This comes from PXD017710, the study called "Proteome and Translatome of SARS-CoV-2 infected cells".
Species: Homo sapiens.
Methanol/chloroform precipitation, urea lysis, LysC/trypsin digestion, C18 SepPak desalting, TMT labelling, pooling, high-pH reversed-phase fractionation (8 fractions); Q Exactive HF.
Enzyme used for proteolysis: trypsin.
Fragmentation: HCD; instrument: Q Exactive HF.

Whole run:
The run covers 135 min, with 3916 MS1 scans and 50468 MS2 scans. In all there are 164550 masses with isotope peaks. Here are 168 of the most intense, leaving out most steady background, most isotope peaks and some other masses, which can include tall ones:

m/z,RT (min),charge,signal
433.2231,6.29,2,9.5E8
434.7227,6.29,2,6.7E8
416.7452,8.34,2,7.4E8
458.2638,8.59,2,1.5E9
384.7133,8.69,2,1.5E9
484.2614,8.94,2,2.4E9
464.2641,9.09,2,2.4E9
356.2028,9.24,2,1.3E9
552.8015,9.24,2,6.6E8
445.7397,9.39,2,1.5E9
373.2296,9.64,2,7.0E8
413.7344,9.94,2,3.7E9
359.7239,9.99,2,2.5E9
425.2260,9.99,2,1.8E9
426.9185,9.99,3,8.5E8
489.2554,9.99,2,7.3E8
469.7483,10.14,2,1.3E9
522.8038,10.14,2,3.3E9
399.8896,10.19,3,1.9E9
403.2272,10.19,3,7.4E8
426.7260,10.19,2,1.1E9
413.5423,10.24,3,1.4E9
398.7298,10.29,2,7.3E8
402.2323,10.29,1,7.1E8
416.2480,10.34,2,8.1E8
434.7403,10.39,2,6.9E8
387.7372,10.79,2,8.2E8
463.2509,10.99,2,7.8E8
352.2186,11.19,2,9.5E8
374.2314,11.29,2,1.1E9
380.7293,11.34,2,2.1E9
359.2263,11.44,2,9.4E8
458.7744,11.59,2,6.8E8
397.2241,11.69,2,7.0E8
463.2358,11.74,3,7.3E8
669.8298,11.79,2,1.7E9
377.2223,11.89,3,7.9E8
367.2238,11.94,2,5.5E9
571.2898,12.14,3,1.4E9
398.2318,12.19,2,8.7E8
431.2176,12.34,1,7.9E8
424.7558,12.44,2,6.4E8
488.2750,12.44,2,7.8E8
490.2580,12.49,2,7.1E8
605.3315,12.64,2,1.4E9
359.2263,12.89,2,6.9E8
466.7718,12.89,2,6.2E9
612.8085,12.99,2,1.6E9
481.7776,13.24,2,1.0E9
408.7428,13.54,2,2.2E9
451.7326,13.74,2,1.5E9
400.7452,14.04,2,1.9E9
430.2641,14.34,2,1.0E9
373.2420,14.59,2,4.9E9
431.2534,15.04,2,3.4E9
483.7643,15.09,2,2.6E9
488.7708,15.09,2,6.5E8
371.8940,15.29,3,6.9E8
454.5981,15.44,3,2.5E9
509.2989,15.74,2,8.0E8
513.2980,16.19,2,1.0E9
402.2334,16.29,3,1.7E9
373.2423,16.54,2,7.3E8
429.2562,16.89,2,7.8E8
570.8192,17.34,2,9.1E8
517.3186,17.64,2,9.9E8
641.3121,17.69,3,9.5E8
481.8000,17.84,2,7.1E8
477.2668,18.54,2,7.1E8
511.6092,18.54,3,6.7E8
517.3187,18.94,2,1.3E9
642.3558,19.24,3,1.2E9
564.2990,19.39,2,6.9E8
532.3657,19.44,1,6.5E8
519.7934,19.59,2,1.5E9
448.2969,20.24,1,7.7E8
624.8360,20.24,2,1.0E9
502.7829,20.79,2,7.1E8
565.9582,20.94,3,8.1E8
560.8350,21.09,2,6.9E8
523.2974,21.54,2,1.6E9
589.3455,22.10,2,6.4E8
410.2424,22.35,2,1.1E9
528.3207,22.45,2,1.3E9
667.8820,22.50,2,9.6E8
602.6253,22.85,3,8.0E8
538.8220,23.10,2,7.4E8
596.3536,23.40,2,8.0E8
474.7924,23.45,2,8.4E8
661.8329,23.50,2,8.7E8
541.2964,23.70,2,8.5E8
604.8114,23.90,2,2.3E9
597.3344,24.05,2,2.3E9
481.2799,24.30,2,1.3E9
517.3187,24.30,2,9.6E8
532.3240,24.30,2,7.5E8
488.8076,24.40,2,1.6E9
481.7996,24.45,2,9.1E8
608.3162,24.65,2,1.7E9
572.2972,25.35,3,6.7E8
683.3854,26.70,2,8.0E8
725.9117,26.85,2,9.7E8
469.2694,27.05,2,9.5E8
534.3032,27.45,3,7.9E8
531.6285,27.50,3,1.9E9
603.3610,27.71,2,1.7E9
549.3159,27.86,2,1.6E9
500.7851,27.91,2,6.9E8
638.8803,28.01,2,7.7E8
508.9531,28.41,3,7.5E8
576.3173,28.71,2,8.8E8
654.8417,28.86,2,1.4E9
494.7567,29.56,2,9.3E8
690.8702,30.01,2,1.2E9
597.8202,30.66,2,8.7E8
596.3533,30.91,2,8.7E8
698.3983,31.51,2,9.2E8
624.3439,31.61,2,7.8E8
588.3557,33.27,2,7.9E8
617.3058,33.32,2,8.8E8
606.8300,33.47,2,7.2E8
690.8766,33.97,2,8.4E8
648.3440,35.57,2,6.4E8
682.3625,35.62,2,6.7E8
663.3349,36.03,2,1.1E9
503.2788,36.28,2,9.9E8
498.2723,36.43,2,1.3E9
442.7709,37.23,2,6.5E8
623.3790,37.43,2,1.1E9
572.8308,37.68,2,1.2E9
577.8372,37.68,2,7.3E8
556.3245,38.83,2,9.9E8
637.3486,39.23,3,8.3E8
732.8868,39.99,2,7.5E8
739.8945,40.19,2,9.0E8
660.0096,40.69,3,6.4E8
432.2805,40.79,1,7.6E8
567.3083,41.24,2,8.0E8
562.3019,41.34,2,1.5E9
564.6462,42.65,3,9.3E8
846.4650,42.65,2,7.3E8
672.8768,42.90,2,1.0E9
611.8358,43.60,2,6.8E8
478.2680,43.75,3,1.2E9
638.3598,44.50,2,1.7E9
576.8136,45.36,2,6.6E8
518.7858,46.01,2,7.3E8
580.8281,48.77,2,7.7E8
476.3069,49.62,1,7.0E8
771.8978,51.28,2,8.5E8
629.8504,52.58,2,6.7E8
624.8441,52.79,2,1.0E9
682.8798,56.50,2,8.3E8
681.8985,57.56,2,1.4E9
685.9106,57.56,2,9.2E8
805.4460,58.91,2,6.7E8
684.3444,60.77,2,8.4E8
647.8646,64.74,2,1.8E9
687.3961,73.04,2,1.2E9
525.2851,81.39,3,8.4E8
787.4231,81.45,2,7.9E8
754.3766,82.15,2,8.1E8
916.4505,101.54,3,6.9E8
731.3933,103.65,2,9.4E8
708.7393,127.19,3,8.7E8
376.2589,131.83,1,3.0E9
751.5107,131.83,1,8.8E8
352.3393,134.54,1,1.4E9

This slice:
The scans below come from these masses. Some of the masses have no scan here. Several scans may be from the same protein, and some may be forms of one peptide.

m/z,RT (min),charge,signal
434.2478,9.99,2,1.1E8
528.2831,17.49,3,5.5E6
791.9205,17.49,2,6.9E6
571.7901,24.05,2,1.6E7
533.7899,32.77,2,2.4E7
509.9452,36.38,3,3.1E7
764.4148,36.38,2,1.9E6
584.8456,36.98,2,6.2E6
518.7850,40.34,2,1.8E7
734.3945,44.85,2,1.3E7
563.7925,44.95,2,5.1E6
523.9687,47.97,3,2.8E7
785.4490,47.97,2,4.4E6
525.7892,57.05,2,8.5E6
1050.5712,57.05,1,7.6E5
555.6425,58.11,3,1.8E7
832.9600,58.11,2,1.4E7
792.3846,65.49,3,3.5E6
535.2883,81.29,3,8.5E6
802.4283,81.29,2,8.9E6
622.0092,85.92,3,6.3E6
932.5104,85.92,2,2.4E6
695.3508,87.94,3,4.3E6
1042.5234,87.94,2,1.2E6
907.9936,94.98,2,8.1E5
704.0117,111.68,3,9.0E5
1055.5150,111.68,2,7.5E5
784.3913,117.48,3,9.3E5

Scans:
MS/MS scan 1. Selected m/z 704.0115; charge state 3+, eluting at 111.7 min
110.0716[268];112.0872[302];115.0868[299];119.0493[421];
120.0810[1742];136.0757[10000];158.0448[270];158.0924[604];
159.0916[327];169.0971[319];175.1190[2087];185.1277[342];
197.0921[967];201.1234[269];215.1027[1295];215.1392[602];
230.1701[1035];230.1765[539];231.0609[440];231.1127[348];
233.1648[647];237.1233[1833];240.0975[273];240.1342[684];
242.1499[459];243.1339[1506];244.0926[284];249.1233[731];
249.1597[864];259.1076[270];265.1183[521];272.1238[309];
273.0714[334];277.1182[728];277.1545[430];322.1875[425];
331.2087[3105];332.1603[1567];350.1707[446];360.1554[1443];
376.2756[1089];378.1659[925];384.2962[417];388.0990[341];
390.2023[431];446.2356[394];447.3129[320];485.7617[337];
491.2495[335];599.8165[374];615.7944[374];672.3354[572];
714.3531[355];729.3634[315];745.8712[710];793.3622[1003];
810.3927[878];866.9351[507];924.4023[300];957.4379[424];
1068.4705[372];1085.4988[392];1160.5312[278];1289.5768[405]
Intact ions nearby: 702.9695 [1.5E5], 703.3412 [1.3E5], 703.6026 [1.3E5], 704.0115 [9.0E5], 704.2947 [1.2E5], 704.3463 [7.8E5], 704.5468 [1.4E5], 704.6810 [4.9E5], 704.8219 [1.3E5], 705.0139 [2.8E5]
Fragment annotation: 136.08 immonium Y; 331.21 y3; 175.12 y1; 237.12 int. TY-28; 120.08 immonium F; 243.13 int. LE; 360.16 b3-18; 215.10 b2; 197.09 b2-18; 378.17 b3; 810.39 y13(2+); 249.16 int. YL-28; 249.12 int. EF-28; 277.12 int. EF; 745.87 y12(2+); 158.09 y1-17; 215.14 int. LE-28; 672.34 y11(2+); 265.12 int. TY; 866.94 y14(2+); 242.15 int. IQ; 350.17 a3; 390.20 int. LEF; 277.15 int. YL; 957.44 y8-17; 446.24 y4; 1085.50 y9-17; 615.79 y10(2+); 714.35 y6-17; 491.25 b4; 272.12 int. DGV; 112.09 immonium R-17; 244.09 int. NE; 259.11 int. EF-18
Top hit: [Acetyl]-ATYLEFIQQNEERDGVR
Probability: 0.99
Other contenders: none

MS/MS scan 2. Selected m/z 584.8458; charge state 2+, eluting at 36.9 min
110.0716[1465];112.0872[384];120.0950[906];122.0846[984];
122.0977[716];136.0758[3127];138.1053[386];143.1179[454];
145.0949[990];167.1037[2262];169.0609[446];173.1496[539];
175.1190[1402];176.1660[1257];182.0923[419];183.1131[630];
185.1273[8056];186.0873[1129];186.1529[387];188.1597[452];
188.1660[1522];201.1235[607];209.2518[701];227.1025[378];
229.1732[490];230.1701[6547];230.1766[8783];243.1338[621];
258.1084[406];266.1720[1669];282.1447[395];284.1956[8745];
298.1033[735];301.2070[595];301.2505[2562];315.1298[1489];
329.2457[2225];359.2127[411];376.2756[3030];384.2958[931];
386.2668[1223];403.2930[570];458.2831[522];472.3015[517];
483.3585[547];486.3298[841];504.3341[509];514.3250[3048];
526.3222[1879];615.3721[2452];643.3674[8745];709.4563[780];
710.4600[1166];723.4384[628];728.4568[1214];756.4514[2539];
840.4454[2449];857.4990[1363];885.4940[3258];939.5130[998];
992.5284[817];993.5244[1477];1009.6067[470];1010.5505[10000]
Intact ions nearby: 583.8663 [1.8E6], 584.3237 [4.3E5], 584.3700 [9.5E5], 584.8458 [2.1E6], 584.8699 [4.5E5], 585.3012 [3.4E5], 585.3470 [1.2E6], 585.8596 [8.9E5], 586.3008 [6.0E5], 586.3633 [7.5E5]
Fragment annotation: nothing assigned
Top hit: not identified

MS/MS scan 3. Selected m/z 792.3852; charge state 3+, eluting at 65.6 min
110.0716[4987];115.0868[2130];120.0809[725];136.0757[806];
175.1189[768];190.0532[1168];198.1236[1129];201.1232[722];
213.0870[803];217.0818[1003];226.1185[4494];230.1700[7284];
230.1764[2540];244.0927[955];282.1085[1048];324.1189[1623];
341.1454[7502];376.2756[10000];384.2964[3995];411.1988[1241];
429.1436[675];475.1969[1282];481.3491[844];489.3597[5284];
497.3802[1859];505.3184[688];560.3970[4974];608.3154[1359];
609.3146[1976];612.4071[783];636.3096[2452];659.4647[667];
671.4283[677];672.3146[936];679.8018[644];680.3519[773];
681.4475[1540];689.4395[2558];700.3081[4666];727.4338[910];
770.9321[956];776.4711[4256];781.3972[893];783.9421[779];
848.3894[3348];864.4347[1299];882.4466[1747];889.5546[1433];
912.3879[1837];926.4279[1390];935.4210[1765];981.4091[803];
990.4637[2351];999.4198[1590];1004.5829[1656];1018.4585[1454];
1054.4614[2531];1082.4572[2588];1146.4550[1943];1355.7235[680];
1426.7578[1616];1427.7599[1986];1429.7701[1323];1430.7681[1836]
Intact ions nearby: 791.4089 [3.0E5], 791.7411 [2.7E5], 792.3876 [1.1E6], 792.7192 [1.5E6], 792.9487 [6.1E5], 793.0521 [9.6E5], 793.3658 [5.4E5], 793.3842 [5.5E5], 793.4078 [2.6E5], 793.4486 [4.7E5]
Fragment annotation: 376.28 y1; 341.15 int. QPD; 230.17 tag ion; 489.36 y2; 560.40 y3; 700.31 b5; 776.47 y5; 848.39 b7-64; 1082.46 b9-64; 689.44 y4; 636.31 b5-64; 1146.46 b9; 912.39 b7; 935.42 b8-64; 1004.58 y7; 999.42 b8; 889.55 y6; 475.20 b3; 411.20 b3-64; 190.05 b1; 672.31 a5; 981.41 b8-18; 680.35 y10-17(2+); 671.43 y4-18
Top hit: [Acetyl]-M[Oxidation]ERPQPDSM[Oxidation]PQDLSEALK[TMT6plex]
Probability: 0.99
Other contenders: none

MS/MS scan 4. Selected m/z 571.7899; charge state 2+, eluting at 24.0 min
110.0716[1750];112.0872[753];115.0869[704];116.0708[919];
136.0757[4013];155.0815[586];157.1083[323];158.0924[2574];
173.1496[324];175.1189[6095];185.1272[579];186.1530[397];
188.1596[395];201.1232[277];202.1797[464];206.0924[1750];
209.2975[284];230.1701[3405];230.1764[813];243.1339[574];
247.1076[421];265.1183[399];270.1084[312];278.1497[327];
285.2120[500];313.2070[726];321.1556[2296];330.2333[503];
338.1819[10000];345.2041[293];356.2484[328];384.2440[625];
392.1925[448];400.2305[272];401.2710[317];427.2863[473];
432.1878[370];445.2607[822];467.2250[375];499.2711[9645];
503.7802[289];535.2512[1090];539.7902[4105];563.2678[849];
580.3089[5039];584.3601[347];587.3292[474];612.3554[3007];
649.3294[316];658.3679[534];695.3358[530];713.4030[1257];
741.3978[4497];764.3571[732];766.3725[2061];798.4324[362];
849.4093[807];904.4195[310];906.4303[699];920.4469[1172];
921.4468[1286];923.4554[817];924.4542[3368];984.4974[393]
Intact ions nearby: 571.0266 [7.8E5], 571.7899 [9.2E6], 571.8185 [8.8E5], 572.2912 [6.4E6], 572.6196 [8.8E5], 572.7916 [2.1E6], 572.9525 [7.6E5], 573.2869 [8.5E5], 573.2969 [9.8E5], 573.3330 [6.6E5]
Fragment annotation: 338.18 y2; 499.27 b3-64; 175.12 y1; 580.31 y4; 741.40 b5-64; 539.79 prec-64(2+); 136.08 immonium Y; 230.17 tag ion; 612.36 b4-64; 158.09 y1-17; 321.16 y2-17; 766.37 y6; 563.27 b3; 112.09 immonium R-17; 384.24 b2-64; 695.34 y5; 467.23 y3; 157.11 y1-18
Top hit: [TMT6plex]-M[Oxidation]ADIEYR
Probability: 0.99
Other contenders: none

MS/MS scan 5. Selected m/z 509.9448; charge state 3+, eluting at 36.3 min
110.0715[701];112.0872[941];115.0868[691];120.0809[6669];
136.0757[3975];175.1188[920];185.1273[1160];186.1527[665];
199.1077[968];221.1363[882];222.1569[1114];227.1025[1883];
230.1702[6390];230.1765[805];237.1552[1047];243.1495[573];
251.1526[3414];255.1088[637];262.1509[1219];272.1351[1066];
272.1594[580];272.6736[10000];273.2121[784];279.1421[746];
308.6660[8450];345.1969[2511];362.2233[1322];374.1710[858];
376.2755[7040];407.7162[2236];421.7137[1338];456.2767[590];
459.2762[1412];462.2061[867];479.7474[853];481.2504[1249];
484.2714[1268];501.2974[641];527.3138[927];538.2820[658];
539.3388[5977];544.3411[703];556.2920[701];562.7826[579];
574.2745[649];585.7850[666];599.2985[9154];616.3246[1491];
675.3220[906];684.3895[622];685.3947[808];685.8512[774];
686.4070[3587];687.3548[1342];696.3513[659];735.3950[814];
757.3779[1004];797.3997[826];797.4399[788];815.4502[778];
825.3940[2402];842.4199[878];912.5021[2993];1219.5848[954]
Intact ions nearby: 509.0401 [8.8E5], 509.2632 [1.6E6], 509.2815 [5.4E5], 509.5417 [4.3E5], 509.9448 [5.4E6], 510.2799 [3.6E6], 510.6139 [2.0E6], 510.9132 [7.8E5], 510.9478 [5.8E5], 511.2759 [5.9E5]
Fragment annotation: 599.30 b3-17; 308.67 b3(2+); 376.28 y1; 120.08 immonium F; 230.17 tag ion; 539.34 y2; 136.08 immonium Y; 686.41 y3; 251.15 b2(2+); 912.50 y5; 345.20 b1; 825.39 b5-17; 227.10 int. PE; 616.32 b3; 421.71 b5(2+); 484.27 b2-17; 272.14 int. RD; 199.11 int. PE-28; 112.09 immonium R-17; 842.42 b5; 374.17 int. PEF; 797.44 y4-18; 815.45 y4; 696.35 b4-17; 501.30 b2
Top hit: [TMT6plex]-DRDPEFYK[TMT6plex]
Probability: 0.99
Other contenders: none

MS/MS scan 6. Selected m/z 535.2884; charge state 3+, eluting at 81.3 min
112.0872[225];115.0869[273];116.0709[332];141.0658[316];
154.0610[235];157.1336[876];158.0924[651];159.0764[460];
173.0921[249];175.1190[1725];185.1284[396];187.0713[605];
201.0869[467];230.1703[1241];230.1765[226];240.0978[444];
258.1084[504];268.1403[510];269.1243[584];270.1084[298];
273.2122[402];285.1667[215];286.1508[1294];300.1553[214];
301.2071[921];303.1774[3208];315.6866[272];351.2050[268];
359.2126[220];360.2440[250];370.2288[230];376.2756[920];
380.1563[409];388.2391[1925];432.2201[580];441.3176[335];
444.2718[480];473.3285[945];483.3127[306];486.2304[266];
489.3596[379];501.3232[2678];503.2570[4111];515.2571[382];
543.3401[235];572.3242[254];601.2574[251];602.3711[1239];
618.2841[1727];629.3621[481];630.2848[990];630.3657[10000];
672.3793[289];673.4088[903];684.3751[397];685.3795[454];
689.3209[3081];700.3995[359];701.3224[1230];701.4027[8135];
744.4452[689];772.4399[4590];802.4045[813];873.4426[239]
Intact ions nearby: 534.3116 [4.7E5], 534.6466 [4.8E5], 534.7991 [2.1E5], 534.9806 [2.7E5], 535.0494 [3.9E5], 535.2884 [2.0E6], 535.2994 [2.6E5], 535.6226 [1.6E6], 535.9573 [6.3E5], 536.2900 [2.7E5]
Fragment annotation: 630.37 b4; 503.26 y4; 303.18 y2; 689.32 y6; 501.32 b3; 388.24 b2; 618.28 y5; 175.12 y1; 286.15 y2-17; 230.17 tag ion; 602.37 a4; 473.33 a3; 301.21 b1; 157.13 int. AI-28; 802.40 y7; 158.09 y1-17; 187.07 int. AD; 432.22 y3; 258.11 int. EQ; 201.09 int. AE; 159.08 int. AD-28; 240.10 int. EQ-18; 273.21 a1; 185.13 int. AI; 483.31 b3-18; 486.23 y4-17; 601.26 y5-17; 360.24 a2; 173.09 int. TA; 873.44 y8; 370.23 b2-18; 112.09 immonium R-17; 285.17 y2-18; 300.16 int. IAD
Top hit: [TMT6plex]-ASLETAIADAEQR
Probability: 0.99
Other contenders: none

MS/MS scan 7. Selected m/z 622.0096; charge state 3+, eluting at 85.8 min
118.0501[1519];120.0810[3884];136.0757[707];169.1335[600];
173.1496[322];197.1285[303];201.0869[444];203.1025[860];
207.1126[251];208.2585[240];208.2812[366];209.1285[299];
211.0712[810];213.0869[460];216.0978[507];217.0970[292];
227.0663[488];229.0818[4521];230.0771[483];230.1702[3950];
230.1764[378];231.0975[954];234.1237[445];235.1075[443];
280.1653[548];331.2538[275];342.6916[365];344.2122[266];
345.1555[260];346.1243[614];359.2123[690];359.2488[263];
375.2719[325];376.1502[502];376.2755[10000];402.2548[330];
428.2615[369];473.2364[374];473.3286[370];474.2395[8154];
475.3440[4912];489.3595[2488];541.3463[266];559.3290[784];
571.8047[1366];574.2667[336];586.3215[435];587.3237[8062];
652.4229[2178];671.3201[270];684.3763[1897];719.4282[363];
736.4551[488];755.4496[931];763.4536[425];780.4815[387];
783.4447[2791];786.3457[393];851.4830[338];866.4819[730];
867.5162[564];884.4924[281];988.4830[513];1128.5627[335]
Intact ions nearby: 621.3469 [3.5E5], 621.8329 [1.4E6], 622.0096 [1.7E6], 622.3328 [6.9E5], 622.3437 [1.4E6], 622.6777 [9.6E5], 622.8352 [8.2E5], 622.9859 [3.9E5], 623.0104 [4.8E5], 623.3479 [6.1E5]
Fragment annotation: 376.28 y1; 474.24 b2; 587.32 b3; 475.34 y2; 230.17 tag ion; 120.08 immonium F; 783.44 b5; 684.38 b4; 231.10 int. TE; 755.45 a5; 203.10 int. TE-28; 559.33 a3; 866.48 b6-18; 359.21 b1; 346.12 int. TED; 169.13 int. PV-28; 736.46 y4; 230.08 int. DN; 213.09 int. TE-18; 719.43 y4-17; 851.48 y5; 1128.56 b8; 197.13 int. PV; 884.49 b6; 359.25 y1-17
Top hit: [TMT6plex]-EDLPVTEDNFVK[TMT6plex]
Probability: 0.99
Other contenders: none

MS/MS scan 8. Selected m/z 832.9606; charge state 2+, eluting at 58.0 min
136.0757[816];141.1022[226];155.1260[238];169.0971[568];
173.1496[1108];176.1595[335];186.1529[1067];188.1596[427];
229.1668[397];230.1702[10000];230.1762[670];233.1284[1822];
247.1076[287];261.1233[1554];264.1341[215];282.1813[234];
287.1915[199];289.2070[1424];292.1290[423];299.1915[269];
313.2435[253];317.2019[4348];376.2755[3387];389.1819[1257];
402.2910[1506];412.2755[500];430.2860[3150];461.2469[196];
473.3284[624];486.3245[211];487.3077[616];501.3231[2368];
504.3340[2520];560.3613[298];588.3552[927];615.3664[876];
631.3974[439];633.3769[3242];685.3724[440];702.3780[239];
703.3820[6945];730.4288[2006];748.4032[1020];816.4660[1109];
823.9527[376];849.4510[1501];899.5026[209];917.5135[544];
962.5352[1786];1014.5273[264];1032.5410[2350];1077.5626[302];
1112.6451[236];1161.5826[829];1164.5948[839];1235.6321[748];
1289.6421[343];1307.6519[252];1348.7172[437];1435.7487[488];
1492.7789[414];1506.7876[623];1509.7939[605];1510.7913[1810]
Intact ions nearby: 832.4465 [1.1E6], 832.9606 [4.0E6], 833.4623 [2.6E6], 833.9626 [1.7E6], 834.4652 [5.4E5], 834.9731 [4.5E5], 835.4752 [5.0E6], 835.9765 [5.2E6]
Fragment annotation: 230.17 tag ion; 703.38 b5; 317.20 b1; 376.28 y1; 633.38 y3; 430.29 b2; 504.33 y2; 501.32 b3; 1032.54 b8; 962.54 y6; 402.29 a2; 849.45 y5; 289.21 a1; 816.47 b6; 748.40 y4; 588.36 b4; 615.37 y3-18; 1164.59 y8; 1161.58 b9; 1235.63 y9; 473.33 a3; 487.31 y2-17; 917.51 b7; 412.28 b2-18; 685.37 b5-18; 1348.72 y10; 823.95 prec-18(2+); 1289.64 b10; 1077.56 y7; 560.36 a4; 1014.53 b8-18; 486.32 y2-18; 899.50 b7-18
Top hit: [TMT6plex]-SLASDITDEQK[TMT6plex]
Probability: 0.99
Other contenders: none

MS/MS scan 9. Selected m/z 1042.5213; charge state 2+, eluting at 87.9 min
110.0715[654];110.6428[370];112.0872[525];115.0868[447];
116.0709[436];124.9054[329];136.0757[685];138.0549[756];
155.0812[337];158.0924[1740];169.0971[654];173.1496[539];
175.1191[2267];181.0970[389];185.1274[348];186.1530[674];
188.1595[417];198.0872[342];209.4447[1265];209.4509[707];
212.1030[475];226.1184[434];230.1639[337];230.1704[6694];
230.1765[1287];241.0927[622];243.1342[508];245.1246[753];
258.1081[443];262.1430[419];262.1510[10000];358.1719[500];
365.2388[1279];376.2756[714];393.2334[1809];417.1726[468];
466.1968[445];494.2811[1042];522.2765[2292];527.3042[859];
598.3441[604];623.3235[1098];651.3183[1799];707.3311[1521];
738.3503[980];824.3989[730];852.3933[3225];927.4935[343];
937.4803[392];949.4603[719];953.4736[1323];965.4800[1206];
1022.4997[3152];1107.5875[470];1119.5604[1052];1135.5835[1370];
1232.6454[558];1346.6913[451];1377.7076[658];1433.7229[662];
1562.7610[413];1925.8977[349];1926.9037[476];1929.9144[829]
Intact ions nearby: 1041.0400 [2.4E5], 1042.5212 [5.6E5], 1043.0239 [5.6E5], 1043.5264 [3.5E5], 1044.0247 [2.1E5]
Fragment annotation: 262.15 y2; 230.17 tag ion; 852.39 b5; 1022.50 b7; 522.28 b2; 175.12 y1; 393.23 b1; 651.32 b3; 158.09 y1-17; 707.33 y7; 1135.58 b8; 365.24 a1; 965.48 b6; 623.32 a3; 1119.56 y11; 494.28 a2; 738.35 b4; 245.12 y2-17; 824.40 a5; 949.46 y9; 136.08 immonium Y; 1433.72 y14; 1377.71 b10; 1232.65 y12; 112.09 immonium R-17; 243.13 int. LE; 1107.59 a8; 417.17 y4-17; 1346.69 y13; 1562.76 y15; 937.48 a6
Top hit: [TMT6plex]-YEESNLGLLESSVGDSR
Probability: 0.99
Other contenders: none

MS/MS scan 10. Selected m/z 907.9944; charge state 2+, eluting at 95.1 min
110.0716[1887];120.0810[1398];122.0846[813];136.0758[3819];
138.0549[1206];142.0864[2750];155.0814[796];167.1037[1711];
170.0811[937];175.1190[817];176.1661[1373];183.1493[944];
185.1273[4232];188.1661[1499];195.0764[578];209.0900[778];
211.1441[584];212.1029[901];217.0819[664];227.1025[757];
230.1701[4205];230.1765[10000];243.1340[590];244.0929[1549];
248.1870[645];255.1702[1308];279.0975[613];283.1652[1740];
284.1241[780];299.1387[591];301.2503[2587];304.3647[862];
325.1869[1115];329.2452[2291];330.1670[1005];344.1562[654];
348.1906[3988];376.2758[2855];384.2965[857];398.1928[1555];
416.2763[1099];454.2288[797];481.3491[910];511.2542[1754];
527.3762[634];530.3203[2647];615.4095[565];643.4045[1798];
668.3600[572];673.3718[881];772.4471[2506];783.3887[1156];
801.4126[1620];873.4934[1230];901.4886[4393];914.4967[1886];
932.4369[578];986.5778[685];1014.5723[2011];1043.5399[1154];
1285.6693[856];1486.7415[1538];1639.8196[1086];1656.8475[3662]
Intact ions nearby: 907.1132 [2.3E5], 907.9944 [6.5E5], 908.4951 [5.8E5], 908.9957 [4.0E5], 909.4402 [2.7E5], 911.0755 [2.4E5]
Fragment annotation: nothing assigned
Top hit: not identified

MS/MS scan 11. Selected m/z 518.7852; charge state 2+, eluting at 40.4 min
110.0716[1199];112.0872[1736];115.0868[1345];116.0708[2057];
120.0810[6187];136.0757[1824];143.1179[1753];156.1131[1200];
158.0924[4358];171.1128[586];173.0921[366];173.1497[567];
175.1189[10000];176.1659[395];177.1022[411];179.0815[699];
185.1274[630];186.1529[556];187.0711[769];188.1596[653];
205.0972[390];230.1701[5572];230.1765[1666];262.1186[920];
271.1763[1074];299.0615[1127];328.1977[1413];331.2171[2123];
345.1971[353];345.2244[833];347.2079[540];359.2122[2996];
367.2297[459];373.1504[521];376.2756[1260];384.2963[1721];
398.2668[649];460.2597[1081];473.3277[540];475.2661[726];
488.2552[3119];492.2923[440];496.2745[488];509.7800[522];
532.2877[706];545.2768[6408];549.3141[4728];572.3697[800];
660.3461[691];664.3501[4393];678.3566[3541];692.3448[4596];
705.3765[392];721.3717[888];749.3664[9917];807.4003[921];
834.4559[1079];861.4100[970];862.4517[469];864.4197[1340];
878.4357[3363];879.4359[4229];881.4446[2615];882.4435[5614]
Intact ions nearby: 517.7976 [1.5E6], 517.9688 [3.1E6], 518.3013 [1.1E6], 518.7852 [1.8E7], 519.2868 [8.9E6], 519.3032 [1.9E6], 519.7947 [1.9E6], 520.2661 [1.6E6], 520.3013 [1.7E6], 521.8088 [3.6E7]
Fragment annotation: 175.12 y1; 749.37 b5; 545.28 b3; 120.08 immonium F; 230.17 tag ion; 549.31 y5; 692.34 b4; 664.35 a4; 158.09 y1-17; 678.36 y6; 488.26 b2; 359.21 b1; 331.22 a1; 143.12 int. GL-28; 112.09 immonium R-17; 328.20 y3-17; 460.26 a2; 834.46 a6; 271.18 y2-17; 262.12 int. GFG; 721.37 a5; 345.22 y3; 187.07 int. EG; 475.27 y4-17; 532.29 y5-17; 660.35 y6-18; 171.11 int. GL; 509.78 prec-18(2+); 862.45 b6; 492.29 y4; 177.10 int. GF-28; 205.10 int. GF
Top hit: [TMT6plex]-EEGFGLR
Probability: 0.99
Other contenders: none

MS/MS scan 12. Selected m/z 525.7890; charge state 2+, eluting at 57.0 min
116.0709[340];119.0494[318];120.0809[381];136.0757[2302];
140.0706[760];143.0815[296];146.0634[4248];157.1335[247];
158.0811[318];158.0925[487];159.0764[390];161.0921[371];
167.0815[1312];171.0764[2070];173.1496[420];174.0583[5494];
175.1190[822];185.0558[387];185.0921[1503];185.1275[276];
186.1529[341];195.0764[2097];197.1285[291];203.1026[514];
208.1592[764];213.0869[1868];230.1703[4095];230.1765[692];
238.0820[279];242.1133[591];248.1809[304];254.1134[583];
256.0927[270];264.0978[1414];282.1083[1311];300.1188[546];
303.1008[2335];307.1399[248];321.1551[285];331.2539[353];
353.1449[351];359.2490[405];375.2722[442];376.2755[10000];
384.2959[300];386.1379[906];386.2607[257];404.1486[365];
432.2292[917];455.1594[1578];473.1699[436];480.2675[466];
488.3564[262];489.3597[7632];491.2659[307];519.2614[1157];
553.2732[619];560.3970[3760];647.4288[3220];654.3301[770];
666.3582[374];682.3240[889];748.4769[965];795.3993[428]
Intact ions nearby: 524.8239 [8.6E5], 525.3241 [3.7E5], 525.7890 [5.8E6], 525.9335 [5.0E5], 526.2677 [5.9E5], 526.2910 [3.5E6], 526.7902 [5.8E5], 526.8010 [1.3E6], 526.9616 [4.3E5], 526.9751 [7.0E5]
Fragment annotation: 376.28 y1; 489.36 y2; 174.06 b1; 146.06 a1; 230.17 tag ion; 560.40 y3; 647.43 y4; 303.10 b2; 748.48 y5; 386.14 b3-18; 473.17 b4-18; 359.25 y1-17; 159.08 int. SA; 404.15 b3; 185.13 int. AL; 157.13 int. AL-28
Top hit: [Acetyl]-METSALK[TMT6plex]
Probability: 0.99
Other contenders: none
Looks chimeric with: [TMT6plex]-SDSYVELSQYR (3+, m/z 525.93): 175.12 y1; 432.23 b2; 519.26 b3; 553.27 y4; 666.36 y5; 682.32 b4; 795.40 y6

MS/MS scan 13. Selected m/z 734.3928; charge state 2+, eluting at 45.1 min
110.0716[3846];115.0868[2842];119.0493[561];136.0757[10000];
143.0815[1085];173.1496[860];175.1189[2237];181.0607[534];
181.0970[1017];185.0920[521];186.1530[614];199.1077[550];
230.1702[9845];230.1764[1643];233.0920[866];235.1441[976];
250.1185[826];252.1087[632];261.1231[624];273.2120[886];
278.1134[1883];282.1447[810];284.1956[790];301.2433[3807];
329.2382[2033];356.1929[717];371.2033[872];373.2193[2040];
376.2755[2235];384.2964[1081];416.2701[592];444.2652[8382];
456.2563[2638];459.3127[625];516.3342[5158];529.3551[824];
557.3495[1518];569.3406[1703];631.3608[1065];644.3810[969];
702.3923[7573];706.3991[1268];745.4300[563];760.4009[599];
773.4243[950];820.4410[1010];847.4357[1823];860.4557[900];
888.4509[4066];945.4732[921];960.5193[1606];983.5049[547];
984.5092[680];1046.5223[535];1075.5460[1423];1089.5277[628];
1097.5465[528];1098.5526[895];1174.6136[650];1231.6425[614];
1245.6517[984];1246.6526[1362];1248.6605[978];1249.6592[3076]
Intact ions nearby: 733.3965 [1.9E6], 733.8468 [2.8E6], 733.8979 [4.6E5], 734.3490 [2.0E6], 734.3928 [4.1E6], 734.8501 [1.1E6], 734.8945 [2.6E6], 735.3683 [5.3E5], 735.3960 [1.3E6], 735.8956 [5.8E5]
Fragment annotation: 230.17 tag ion; 444.27 b2; 702.39 prec-64(2+); 516.33 y3-64; 888.45 b6; 301.24 a1; 376.28 y1; 329.24 b1; 847.44 y6-64; 960.52 y7-64; 557.35 b3; 1075.55 y8-64; 631.36 y4-64; 644.38 b4; 773.42 b5; 945.47 b7; 860.46 a6; 529.36 a3; 459.31 y2-64; 760.40 y5-64; 416.27 a2; 745.43 a5
Top hit: [TMT6plex]-VDISEDGM[Oxidation]K[TMT6plex]
Probability: 0.99
Other contenders: none

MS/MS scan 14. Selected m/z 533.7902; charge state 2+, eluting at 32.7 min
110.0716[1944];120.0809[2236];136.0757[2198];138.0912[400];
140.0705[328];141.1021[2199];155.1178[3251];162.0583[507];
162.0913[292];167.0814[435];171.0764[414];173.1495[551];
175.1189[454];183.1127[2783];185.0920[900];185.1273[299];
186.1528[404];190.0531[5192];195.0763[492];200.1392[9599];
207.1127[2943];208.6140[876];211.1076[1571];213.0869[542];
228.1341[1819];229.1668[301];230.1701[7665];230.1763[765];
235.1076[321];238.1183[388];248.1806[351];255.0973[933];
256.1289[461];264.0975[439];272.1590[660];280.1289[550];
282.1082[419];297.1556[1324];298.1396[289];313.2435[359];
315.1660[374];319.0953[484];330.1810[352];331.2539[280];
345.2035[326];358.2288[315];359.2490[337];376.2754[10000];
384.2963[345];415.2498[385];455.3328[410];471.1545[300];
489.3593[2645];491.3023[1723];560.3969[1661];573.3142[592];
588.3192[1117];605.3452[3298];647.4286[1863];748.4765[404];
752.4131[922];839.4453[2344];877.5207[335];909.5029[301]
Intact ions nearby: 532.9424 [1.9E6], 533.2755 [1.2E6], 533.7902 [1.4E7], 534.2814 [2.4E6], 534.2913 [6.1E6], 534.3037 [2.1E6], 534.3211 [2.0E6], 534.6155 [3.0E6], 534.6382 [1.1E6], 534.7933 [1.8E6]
Compared with scan 12, this peptide measures about 16.00 Da heavier. Recurring here: scan 12's y1, y2, y3, y4 and y5. Moved by the same mass: that scan's b2 to 319.10.
Fragment annotation: 376.28 y1; 230.17 tag ion; 190.05 b1; 489.36 y2; 647.43 y4; 560.40 y3; 255.10 b2-64; 272.16 int. SAL; 162.06 a1; 319.10 b2; 748.48 y5; 359.25 y1-17; 877.52 y6
Top hit: [Acetyl]-M[Oxidation]ETSALK[TMT6plex]
Probability: 0.90
Other contenders: none

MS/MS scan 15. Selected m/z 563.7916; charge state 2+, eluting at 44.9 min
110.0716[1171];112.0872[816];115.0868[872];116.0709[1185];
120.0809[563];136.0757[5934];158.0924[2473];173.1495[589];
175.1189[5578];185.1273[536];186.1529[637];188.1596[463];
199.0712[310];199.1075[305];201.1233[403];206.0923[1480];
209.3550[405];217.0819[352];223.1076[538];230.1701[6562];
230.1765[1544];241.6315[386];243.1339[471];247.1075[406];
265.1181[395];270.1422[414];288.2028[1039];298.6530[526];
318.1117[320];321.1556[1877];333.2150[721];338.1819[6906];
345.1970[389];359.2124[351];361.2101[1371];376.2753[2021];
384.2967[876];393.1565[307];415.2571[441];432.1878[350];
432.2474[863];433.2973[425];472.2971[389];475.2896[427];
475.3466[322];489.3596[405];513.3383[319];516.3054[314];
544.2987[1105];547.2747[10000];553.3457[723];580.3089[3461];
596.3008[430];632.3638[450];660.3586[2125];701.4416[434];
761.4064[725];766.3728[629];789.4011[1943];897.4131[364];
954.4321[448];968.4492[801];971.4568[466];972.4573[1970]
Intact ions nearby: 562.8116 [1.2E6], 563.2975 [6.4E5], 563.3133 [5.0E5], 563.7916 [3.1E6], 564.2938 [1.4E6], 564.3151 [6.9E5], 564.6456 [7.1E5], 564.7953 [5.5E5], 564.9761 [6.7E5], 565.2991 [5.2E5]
Compared with scan 4, the neutral mass is about 16.00 Da lighter. Shared peaks include that scan's y1, y2, y4 and y6. Moved by the same mass: scan 4's b3 to 547.27.
Fragment annotation: 547.27 b3; 338.18 y2; 230.17 tag ion; 136.08 immonium Y; 175.12 y1; 580.31 y4; 158.09 y1-17; 660.36 b4; 789.40 b5; 321.16 y2-17; 361.21 b1; 432.25 b2; 112.09 immonium R-17; 761.41 a5; 333.22 a1; 766.37 y6; 243.13 int. IE; 632.36 a4
Top hit: [TMT6plex]-MADIEYR
Probability: 0.99
Other contenders: none

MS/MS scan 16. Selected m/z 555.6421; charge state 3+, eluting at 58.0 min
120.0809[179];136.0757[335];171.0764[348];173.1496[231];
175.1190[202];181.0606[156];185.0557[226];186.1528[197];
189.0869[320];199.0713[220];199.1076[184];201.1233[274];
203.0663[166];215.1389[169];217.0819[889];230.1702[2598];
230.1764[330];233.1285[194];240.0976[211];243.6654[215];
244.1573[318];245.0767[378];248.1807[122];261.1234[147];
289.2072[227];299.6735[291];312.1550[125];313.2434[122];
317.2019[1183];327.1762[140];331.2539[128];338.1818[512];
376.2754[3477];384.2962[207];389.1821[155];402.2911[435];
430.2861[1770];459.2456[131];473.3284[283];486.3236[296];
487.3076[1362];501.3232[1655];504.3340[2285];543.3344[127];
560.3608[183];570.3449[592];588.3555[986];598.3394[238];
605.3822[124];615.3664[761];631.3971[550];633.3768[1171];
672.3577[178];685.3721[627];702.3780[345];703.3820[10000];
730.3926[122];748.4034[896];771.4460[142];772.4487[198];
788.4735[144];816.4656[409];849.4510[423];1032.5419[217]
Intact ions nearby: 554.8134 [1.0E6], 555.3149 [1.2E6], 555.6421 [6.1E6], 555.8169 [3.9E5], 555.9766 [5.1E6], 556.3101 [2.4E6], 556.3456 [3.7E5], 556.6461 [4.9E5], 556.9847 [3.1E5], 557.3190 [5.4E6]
The same neutral mass as scan 8, in a different charge state and at about the same time. The peaks in common include that scan's b5, b6, b8, y1, y2, y3, y4 and y5.
Fragment annotation: 703.38 b5; 376.28 y1; 230.17 tag ion; 504.33 y2; 430.29 b2; 501.32 b3; 487.31 y2-17; 317.20 b1; 633.38 y3; 588.36 b4; 748.40 y4; 217.08 int. TD; 615.37 y3-18; 685.37 b5-18; 570.34 b4-18; 402.29 a2; 849.45 y5; 816.47 b6; 245.08 int. DE; 189.09 int. TD-28; 244.16 y2-17(2+); 486.32 y2-18; 473.33 a3; 289.21 a1; 185.06 int. SD-18; 199.07 int. TD-18; 1032.54 b8; 560.36 a4; 215.14 int. IT; 203.07 int. SD; 788.47 a6; 730.39 y4-18
Top hit: [TMT6plex]-SLASDITDEQK[TMT6plex]
Probability: 0.99
Other contenders: none

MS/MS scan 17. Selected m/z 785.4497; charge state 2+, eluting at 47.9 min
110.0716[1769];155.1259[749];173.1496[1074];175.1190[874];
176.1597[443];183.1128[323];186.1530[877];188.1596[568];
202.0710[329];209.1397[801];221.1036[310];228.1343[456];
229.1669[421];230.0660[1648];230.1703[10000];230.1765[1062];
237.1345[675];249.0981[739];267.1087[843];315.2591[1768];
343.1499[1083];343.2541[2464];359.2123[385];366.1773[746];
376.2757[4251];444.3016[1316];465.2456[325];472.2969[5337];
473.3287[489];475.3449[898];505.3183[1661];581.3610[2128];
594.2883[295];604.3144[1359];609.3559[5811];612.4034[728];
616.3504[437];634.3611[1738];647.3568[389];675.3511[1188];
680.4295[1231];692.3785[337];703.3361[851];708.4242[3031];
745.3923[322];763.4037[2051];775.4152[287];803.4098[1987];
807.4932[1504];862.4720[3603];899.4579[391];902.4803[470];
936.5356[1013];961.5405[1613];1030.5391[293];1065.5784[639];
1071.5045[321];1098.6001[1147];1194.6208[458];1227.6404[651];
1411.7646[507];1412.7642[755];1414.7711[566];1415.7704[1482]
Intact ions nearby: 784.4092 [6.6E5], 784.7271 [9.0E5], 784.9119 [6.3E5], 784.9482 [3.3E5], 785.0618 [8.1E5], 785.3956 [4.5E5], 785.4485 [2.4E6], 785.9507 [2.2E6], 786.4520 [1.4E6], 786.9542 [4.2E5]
Fragment annotation: 230.17 tag ion; 609.36 b3; 472.30 b2; 376.28 y1; 862.47 y5; 708.42 b4; 343.25 b1; 581.36 a3; 763.40 y4; 110.07 immonium H; 315.26 a1; 634.36 y3; 505.32 y2; 961.54 y6; 807.49 b5; 444.30 a2; 680.43 a4; 1098.60 y7; 936.54 b6; 267.11 int. EH; 209.14 int. HV-28; 366.18 int. EHV; 249.10 int. EH-18; 237.13 int. HV; 1227.64 y8; 1065.58 b7; 1194.62 b8; 616.35 y3-18; 465.25 int. EHVV; 745.39 y4-18
Top hit: [TMT6plex]-LEHVVEEEK[TMT6plex]
Probability: 0.99
Other contenders: none

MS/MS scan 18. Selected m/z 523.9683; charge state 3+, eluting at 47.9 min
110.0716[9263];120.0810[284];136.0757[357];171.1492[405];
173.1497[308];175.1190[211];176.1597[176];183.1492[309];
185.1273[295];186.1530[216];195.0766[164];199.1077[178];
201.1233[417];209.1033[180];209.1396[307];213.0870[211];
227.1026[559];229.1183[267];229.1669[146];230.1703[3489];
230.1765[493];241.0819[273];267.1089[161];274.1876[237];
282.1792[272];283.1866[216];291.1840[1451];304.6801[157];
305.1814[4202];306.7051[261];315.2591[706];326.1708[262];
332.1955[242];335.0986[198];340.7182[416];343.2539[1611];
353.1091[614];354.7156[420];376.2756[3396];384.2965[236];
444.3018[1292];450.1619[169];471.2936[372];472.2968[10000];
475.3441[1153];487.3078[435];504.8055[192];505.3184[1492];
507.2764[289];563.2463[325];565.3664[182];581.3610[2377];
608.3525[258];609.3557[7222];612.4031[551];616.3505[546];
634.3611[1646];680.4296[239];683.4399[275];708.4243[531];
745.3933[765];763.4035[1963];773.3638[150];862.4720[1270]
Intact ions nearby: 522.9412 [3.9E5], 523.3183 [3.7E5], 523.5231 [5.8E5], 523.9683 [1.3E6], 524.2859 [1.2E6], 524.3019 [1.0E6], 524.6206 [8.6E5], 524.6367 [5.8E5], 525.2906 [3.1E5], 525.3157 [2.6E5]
Same neutral mass as scan 17, in a different charge state and at about the same time. The peaks in common include scan 17's b2, b3, b4, y1, y2, y3, y4 and y5.
Fragment annotation: 472.30 b2; 110.07 immonium H; 609.36 b3; 305.18 b3(2+); 230.17 tag ion; 376.28 y1; 581.36 a3; 763.40 y4; 634.36 y3; 343.25 b1; 505.32 y2; 444.30 a2; 862.47 y5; 745.39 y4-18; 315.26 a1; 616.35 y3-18; 708.42 b4; 487.31 y2-18; 354.72 b4(2+); 201.12 int. VE-28; 229.12 int. VE; 680.43 a4; 267.11 int. EH
Top hit: [TMT6plex]-LEHVVEEEK[TMT6plex]
Probability: 0.99
Other contenders: none

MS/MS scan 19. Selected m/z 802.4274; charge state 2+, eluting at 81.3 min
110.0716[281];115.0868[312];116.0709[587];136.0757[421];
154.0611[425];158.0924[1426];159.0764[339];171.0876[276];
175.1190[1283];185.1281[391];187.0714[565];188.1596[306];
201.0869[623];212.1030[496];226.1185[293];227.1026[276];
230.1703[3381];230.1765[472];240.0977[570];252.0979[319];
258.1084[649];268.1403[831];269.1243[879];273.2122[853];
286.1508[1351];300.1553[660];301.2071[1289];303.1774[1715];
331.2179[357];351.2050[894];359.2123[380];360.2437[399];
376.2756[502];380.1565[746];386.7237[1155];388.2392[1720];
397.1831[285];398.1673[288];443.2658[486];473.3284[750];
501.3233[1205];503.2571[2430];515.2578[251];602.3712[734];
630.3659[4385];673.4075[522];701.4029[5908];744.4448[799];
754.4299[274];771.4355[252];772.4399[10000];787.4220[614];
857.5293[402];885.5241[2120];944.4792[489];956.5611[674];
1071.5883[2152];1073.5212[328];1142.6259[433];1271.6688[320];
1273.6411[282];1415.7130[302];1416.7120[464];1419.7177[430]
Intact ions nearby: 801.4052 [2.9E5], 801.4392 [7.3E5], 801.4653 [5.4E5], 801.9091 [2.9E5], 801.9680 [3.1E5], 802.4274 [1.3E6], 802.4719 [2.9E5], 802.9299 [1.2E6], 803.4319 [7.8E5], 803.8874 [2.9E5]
Same neutral mass as scan 6, in a different charge state and at about the same time. Recurring here: scan 6's b1, b2, b3, b4, y1, y2 and y4.
Fragment annotation: 630.37 b4; 230.17 tag ion; 503.26 y4; 388.24 b2; 303.18 y2; 158.09 y1-17; 286.15 y2-17; 301.21 b1; 175.12 y1; 501.32 b3; 273.21 a1; 473.33 a3; 602.37 a4; 300.16 int. IAD; 258.11 int. ADA; 360.24 a2
Top hit: [TMT6plex]-ASLETAIADAEQR
Probability: 0.95
Other contenders: none

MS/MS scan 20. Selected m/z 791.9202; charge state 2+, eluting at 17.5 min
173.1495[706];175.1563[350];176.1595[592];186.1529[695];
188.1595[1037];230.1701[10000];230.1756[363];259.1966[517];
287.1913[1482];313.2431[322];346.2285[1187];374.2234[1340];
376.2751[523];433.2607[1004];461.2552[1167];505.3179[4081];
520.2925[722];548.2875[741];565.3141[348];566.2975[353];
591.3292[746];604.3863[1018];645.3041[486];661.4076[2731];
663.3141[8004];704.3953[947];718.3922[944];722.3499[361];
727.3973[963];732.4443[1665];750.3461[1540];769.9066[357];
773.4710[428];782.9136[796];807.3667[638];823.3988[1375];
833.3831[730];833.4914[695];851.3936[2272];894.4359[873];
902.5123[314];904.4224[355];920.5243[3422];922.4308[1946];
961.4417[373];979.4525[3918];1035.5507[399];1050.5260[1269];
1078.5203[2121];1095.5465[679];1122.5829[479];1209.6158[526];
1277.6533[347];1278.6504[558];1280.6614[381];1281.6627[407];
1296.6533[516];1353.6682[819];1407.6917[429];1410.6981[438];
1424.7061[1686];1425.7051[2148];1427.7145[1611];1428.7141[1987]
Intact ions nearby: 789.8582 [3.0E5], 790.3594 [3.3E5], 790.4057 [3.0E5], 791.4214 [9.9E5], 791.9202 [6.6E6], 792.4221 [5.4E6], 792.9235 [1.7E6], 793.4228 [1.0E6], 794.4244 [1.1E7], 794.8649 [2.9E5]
Fragment annotation: 230.17 tag ion; 663.31 b5; 505.32 y2; 979.45 b9; 920.52 y7; 661.41 y4; 851.39 b7; 1078.52 b10; 922.43 b8; 732.44 y5; 750.35 b6; 287.19 b1; 823.40 a7; 374.22 b2; 1050.53 a10; 346.23 a2; 461.26 b3; 604.39 y3; 433.26 a3; 718.39 b11(2+); 894.44 a8; 782.91 prec-18(2+); 548.29 b4; 833.38 b7-18; 520.29 a4; 833.49 y6; 1209.62 y10; 259.20 a1; 1296.65 y11; 645.30 b5-18; 1122.58 y9; 1035.55 y8; 961.44 b9-18; 722.35 a6; 904.42 b8-18; 902.51 y7-18
Top hit: [TMT6plex]-GSSSDSTAGVK[TMT6plex]E
Probability: 0.99
Other contenders: none

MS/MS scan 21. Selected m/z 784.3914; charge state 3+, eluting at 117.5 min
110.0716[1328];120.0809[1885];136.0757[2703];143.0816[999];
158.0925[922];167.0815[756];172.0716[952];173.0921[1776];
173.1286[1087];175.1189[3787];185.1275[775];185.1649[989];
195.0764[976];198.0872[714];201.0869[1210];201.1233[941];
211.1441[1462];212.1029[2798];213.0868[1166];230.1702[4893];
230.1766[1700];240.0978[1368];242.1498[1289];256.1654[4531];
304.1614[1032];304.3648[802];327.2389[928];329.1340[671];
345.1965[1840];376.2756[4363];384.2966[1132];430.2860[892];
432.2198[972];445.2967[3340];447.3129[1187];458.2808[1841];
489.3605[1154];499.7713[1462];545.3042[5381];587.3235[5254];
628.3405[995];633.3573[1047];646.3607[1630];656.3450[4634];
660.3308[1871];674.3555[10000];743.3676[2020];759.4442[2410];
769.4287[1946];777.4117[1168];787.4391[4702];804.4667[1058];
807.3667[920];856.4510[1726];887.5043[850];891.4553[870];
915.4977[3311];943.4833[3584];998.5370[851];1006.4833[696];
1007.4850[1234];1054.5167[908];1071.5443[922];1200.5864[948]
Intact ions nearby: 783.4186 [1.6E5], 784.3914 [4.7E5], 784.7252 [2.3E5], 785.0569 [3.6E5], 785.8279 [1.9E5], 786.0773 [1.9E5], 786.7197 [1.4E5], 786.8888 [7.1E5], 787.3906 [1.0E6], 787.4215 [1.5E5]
Fragment annotation: 674.36 b4; 545.30 y4; 587.32 b3; 230.17 tag ion; 787.44 b5; 656.35 b4-18; 175.12 y1; 943.48 y8-64; 915.50 b6; 759.44 a5; 743.37 y6-64; 769.43 b5-18; 660.33 y5; 458.28 b2; 345.20 b1; 173.09 int. TA; 856.45 y7-64; 646.36 a4; 242.15 int. LQ; 1007.49 y8; 201.09 int. AE; 173.13 int. SL-28; 304.16 y2; 432.22 y3; 1200.59 y10-64; 201.12 int. SL; 1071.54 y9-64; 158.09 y1-17; 807.37 y6; 430.29 a2; 998.54 b7-18; 887.50 a6
Top hit: [TMT6plex]-DLESLQTAEQSLM[Oxidation]DLQER
Probability: 0.99
Other contenders: none

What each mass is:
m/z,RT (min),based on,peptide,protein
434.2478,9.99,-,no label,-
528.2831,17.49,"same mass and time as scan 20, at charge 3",[TMT6plex]-GSSSDSTAGVK[TMT6plex]E,SETD3
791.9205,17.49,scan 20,[TMT6plex]-GSSSDSTAGVK[TMT6plex]E,SETD3
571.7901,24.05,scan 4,[TMT6plex]-M[Oxidation]ADIEYR,RFC5
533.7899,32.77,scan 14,[Acetyl]-M[Oxidation]ETSALK[TMT6plex],RFC5
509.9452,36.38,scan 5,[TMT6plex]-DRDPEFYK[TMT6plex],NOC2L
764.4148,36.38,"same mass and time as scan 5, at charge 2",[TMT6plex]-DRDPEFYK[TMT6plex],NOC2L
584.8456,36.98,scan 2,no label,-
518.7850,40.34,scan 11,[TMT6plex]-EEGFGLR,SETD3
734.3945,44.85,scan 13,[TMT6plex]-VDISEDGM[Oxidation]K[TMT6plex],RFC5
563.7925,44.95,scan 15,[TMT6plex]-MADIEYR,RFC5
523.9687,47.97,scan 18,[TMT6plex]-LEHVVEEEK[TMT6plex],RFC5
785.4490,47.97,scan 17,[TMT6plex]-LEHVVEEEK[TMT6plex],RFC5
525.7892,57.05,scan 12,[Acetyl]-METSALK[TMT6plex],RFC5
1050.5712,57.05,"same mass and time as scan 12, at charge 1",[Acetyl]-METSALK[TMT6plex],RFC5
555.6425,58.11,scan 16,[TMT6plex]-SLASDITDEQK[TMT6plex],NQO2
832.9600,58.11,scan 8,[TMT6plex]-SLASDITDEQK[TMT6plex],NQO2
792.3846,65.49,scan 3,[Acetyl]-M[Oxidation]ERPQPDSM[Oxidation]PQDLSEALK[TMT6plex],HMOX1
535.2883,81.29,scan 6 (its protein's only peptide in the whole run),[TMT6plex]-ASLETAIADAEQR,"KRT74 (or a close relative), a contaminant (rests on one peptide)"
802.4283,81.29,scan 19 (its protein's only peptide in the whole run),[TMT6plex]-ASLETAIADAEQR,"KRT74 (or a close relative), a contaminant (rests on one peptide)"
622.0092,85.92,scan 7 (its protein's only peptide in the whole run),[TMT6plex]-EDLPVTEDNFVK[TMT6plex],CRYZL1 (rests on one peptide)
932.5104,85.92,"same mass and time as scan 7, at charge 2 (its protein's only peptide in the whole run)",[TMT6plex]-EDLPVTEDNFVK[TMT6plex],CRYZL1 (rests on one peptide)
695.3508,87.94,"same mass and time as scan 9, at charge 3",[TMT6plex]-YEESNLGLLESSVGDSR,SETD3
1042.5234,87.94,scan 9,[TMT6plex]-YEESNLGLLESSVGDSR,SETD3
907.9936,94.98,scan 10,no label,-
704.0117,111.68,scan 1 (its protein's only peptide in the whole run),[Acetyl]-ATYLEFIQQNEERDGVR,SEC23B (rests on one peptide)
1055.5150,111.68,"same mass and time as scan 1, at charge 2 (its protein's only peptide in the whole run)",[Acetyl]-ATYLEFIQQNEERDGVR,SEC23B (rests on one peptide)
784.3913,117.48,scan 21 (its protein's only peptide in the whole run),[TMT6plex]-DLESLQTAEQSLM[Oxidation]DLQER,STIM2 (rests on one peptide)

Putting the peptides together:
- Scans 4, 12, 13, 14, 15, 17 and 18: 4 peptides of Replication factor C subunit 5 (RFC5, P40937). These scans cover residues 1-7, 186-203 and 305-311 of its 340 residues.
- Scans 9, 11 and 20: 3 peptides of Actin-histidine N-methyltransferase (SETD3, Q86TU7). These scans cover residues 103-109, 502-518 and 583-594 of its 594 residues.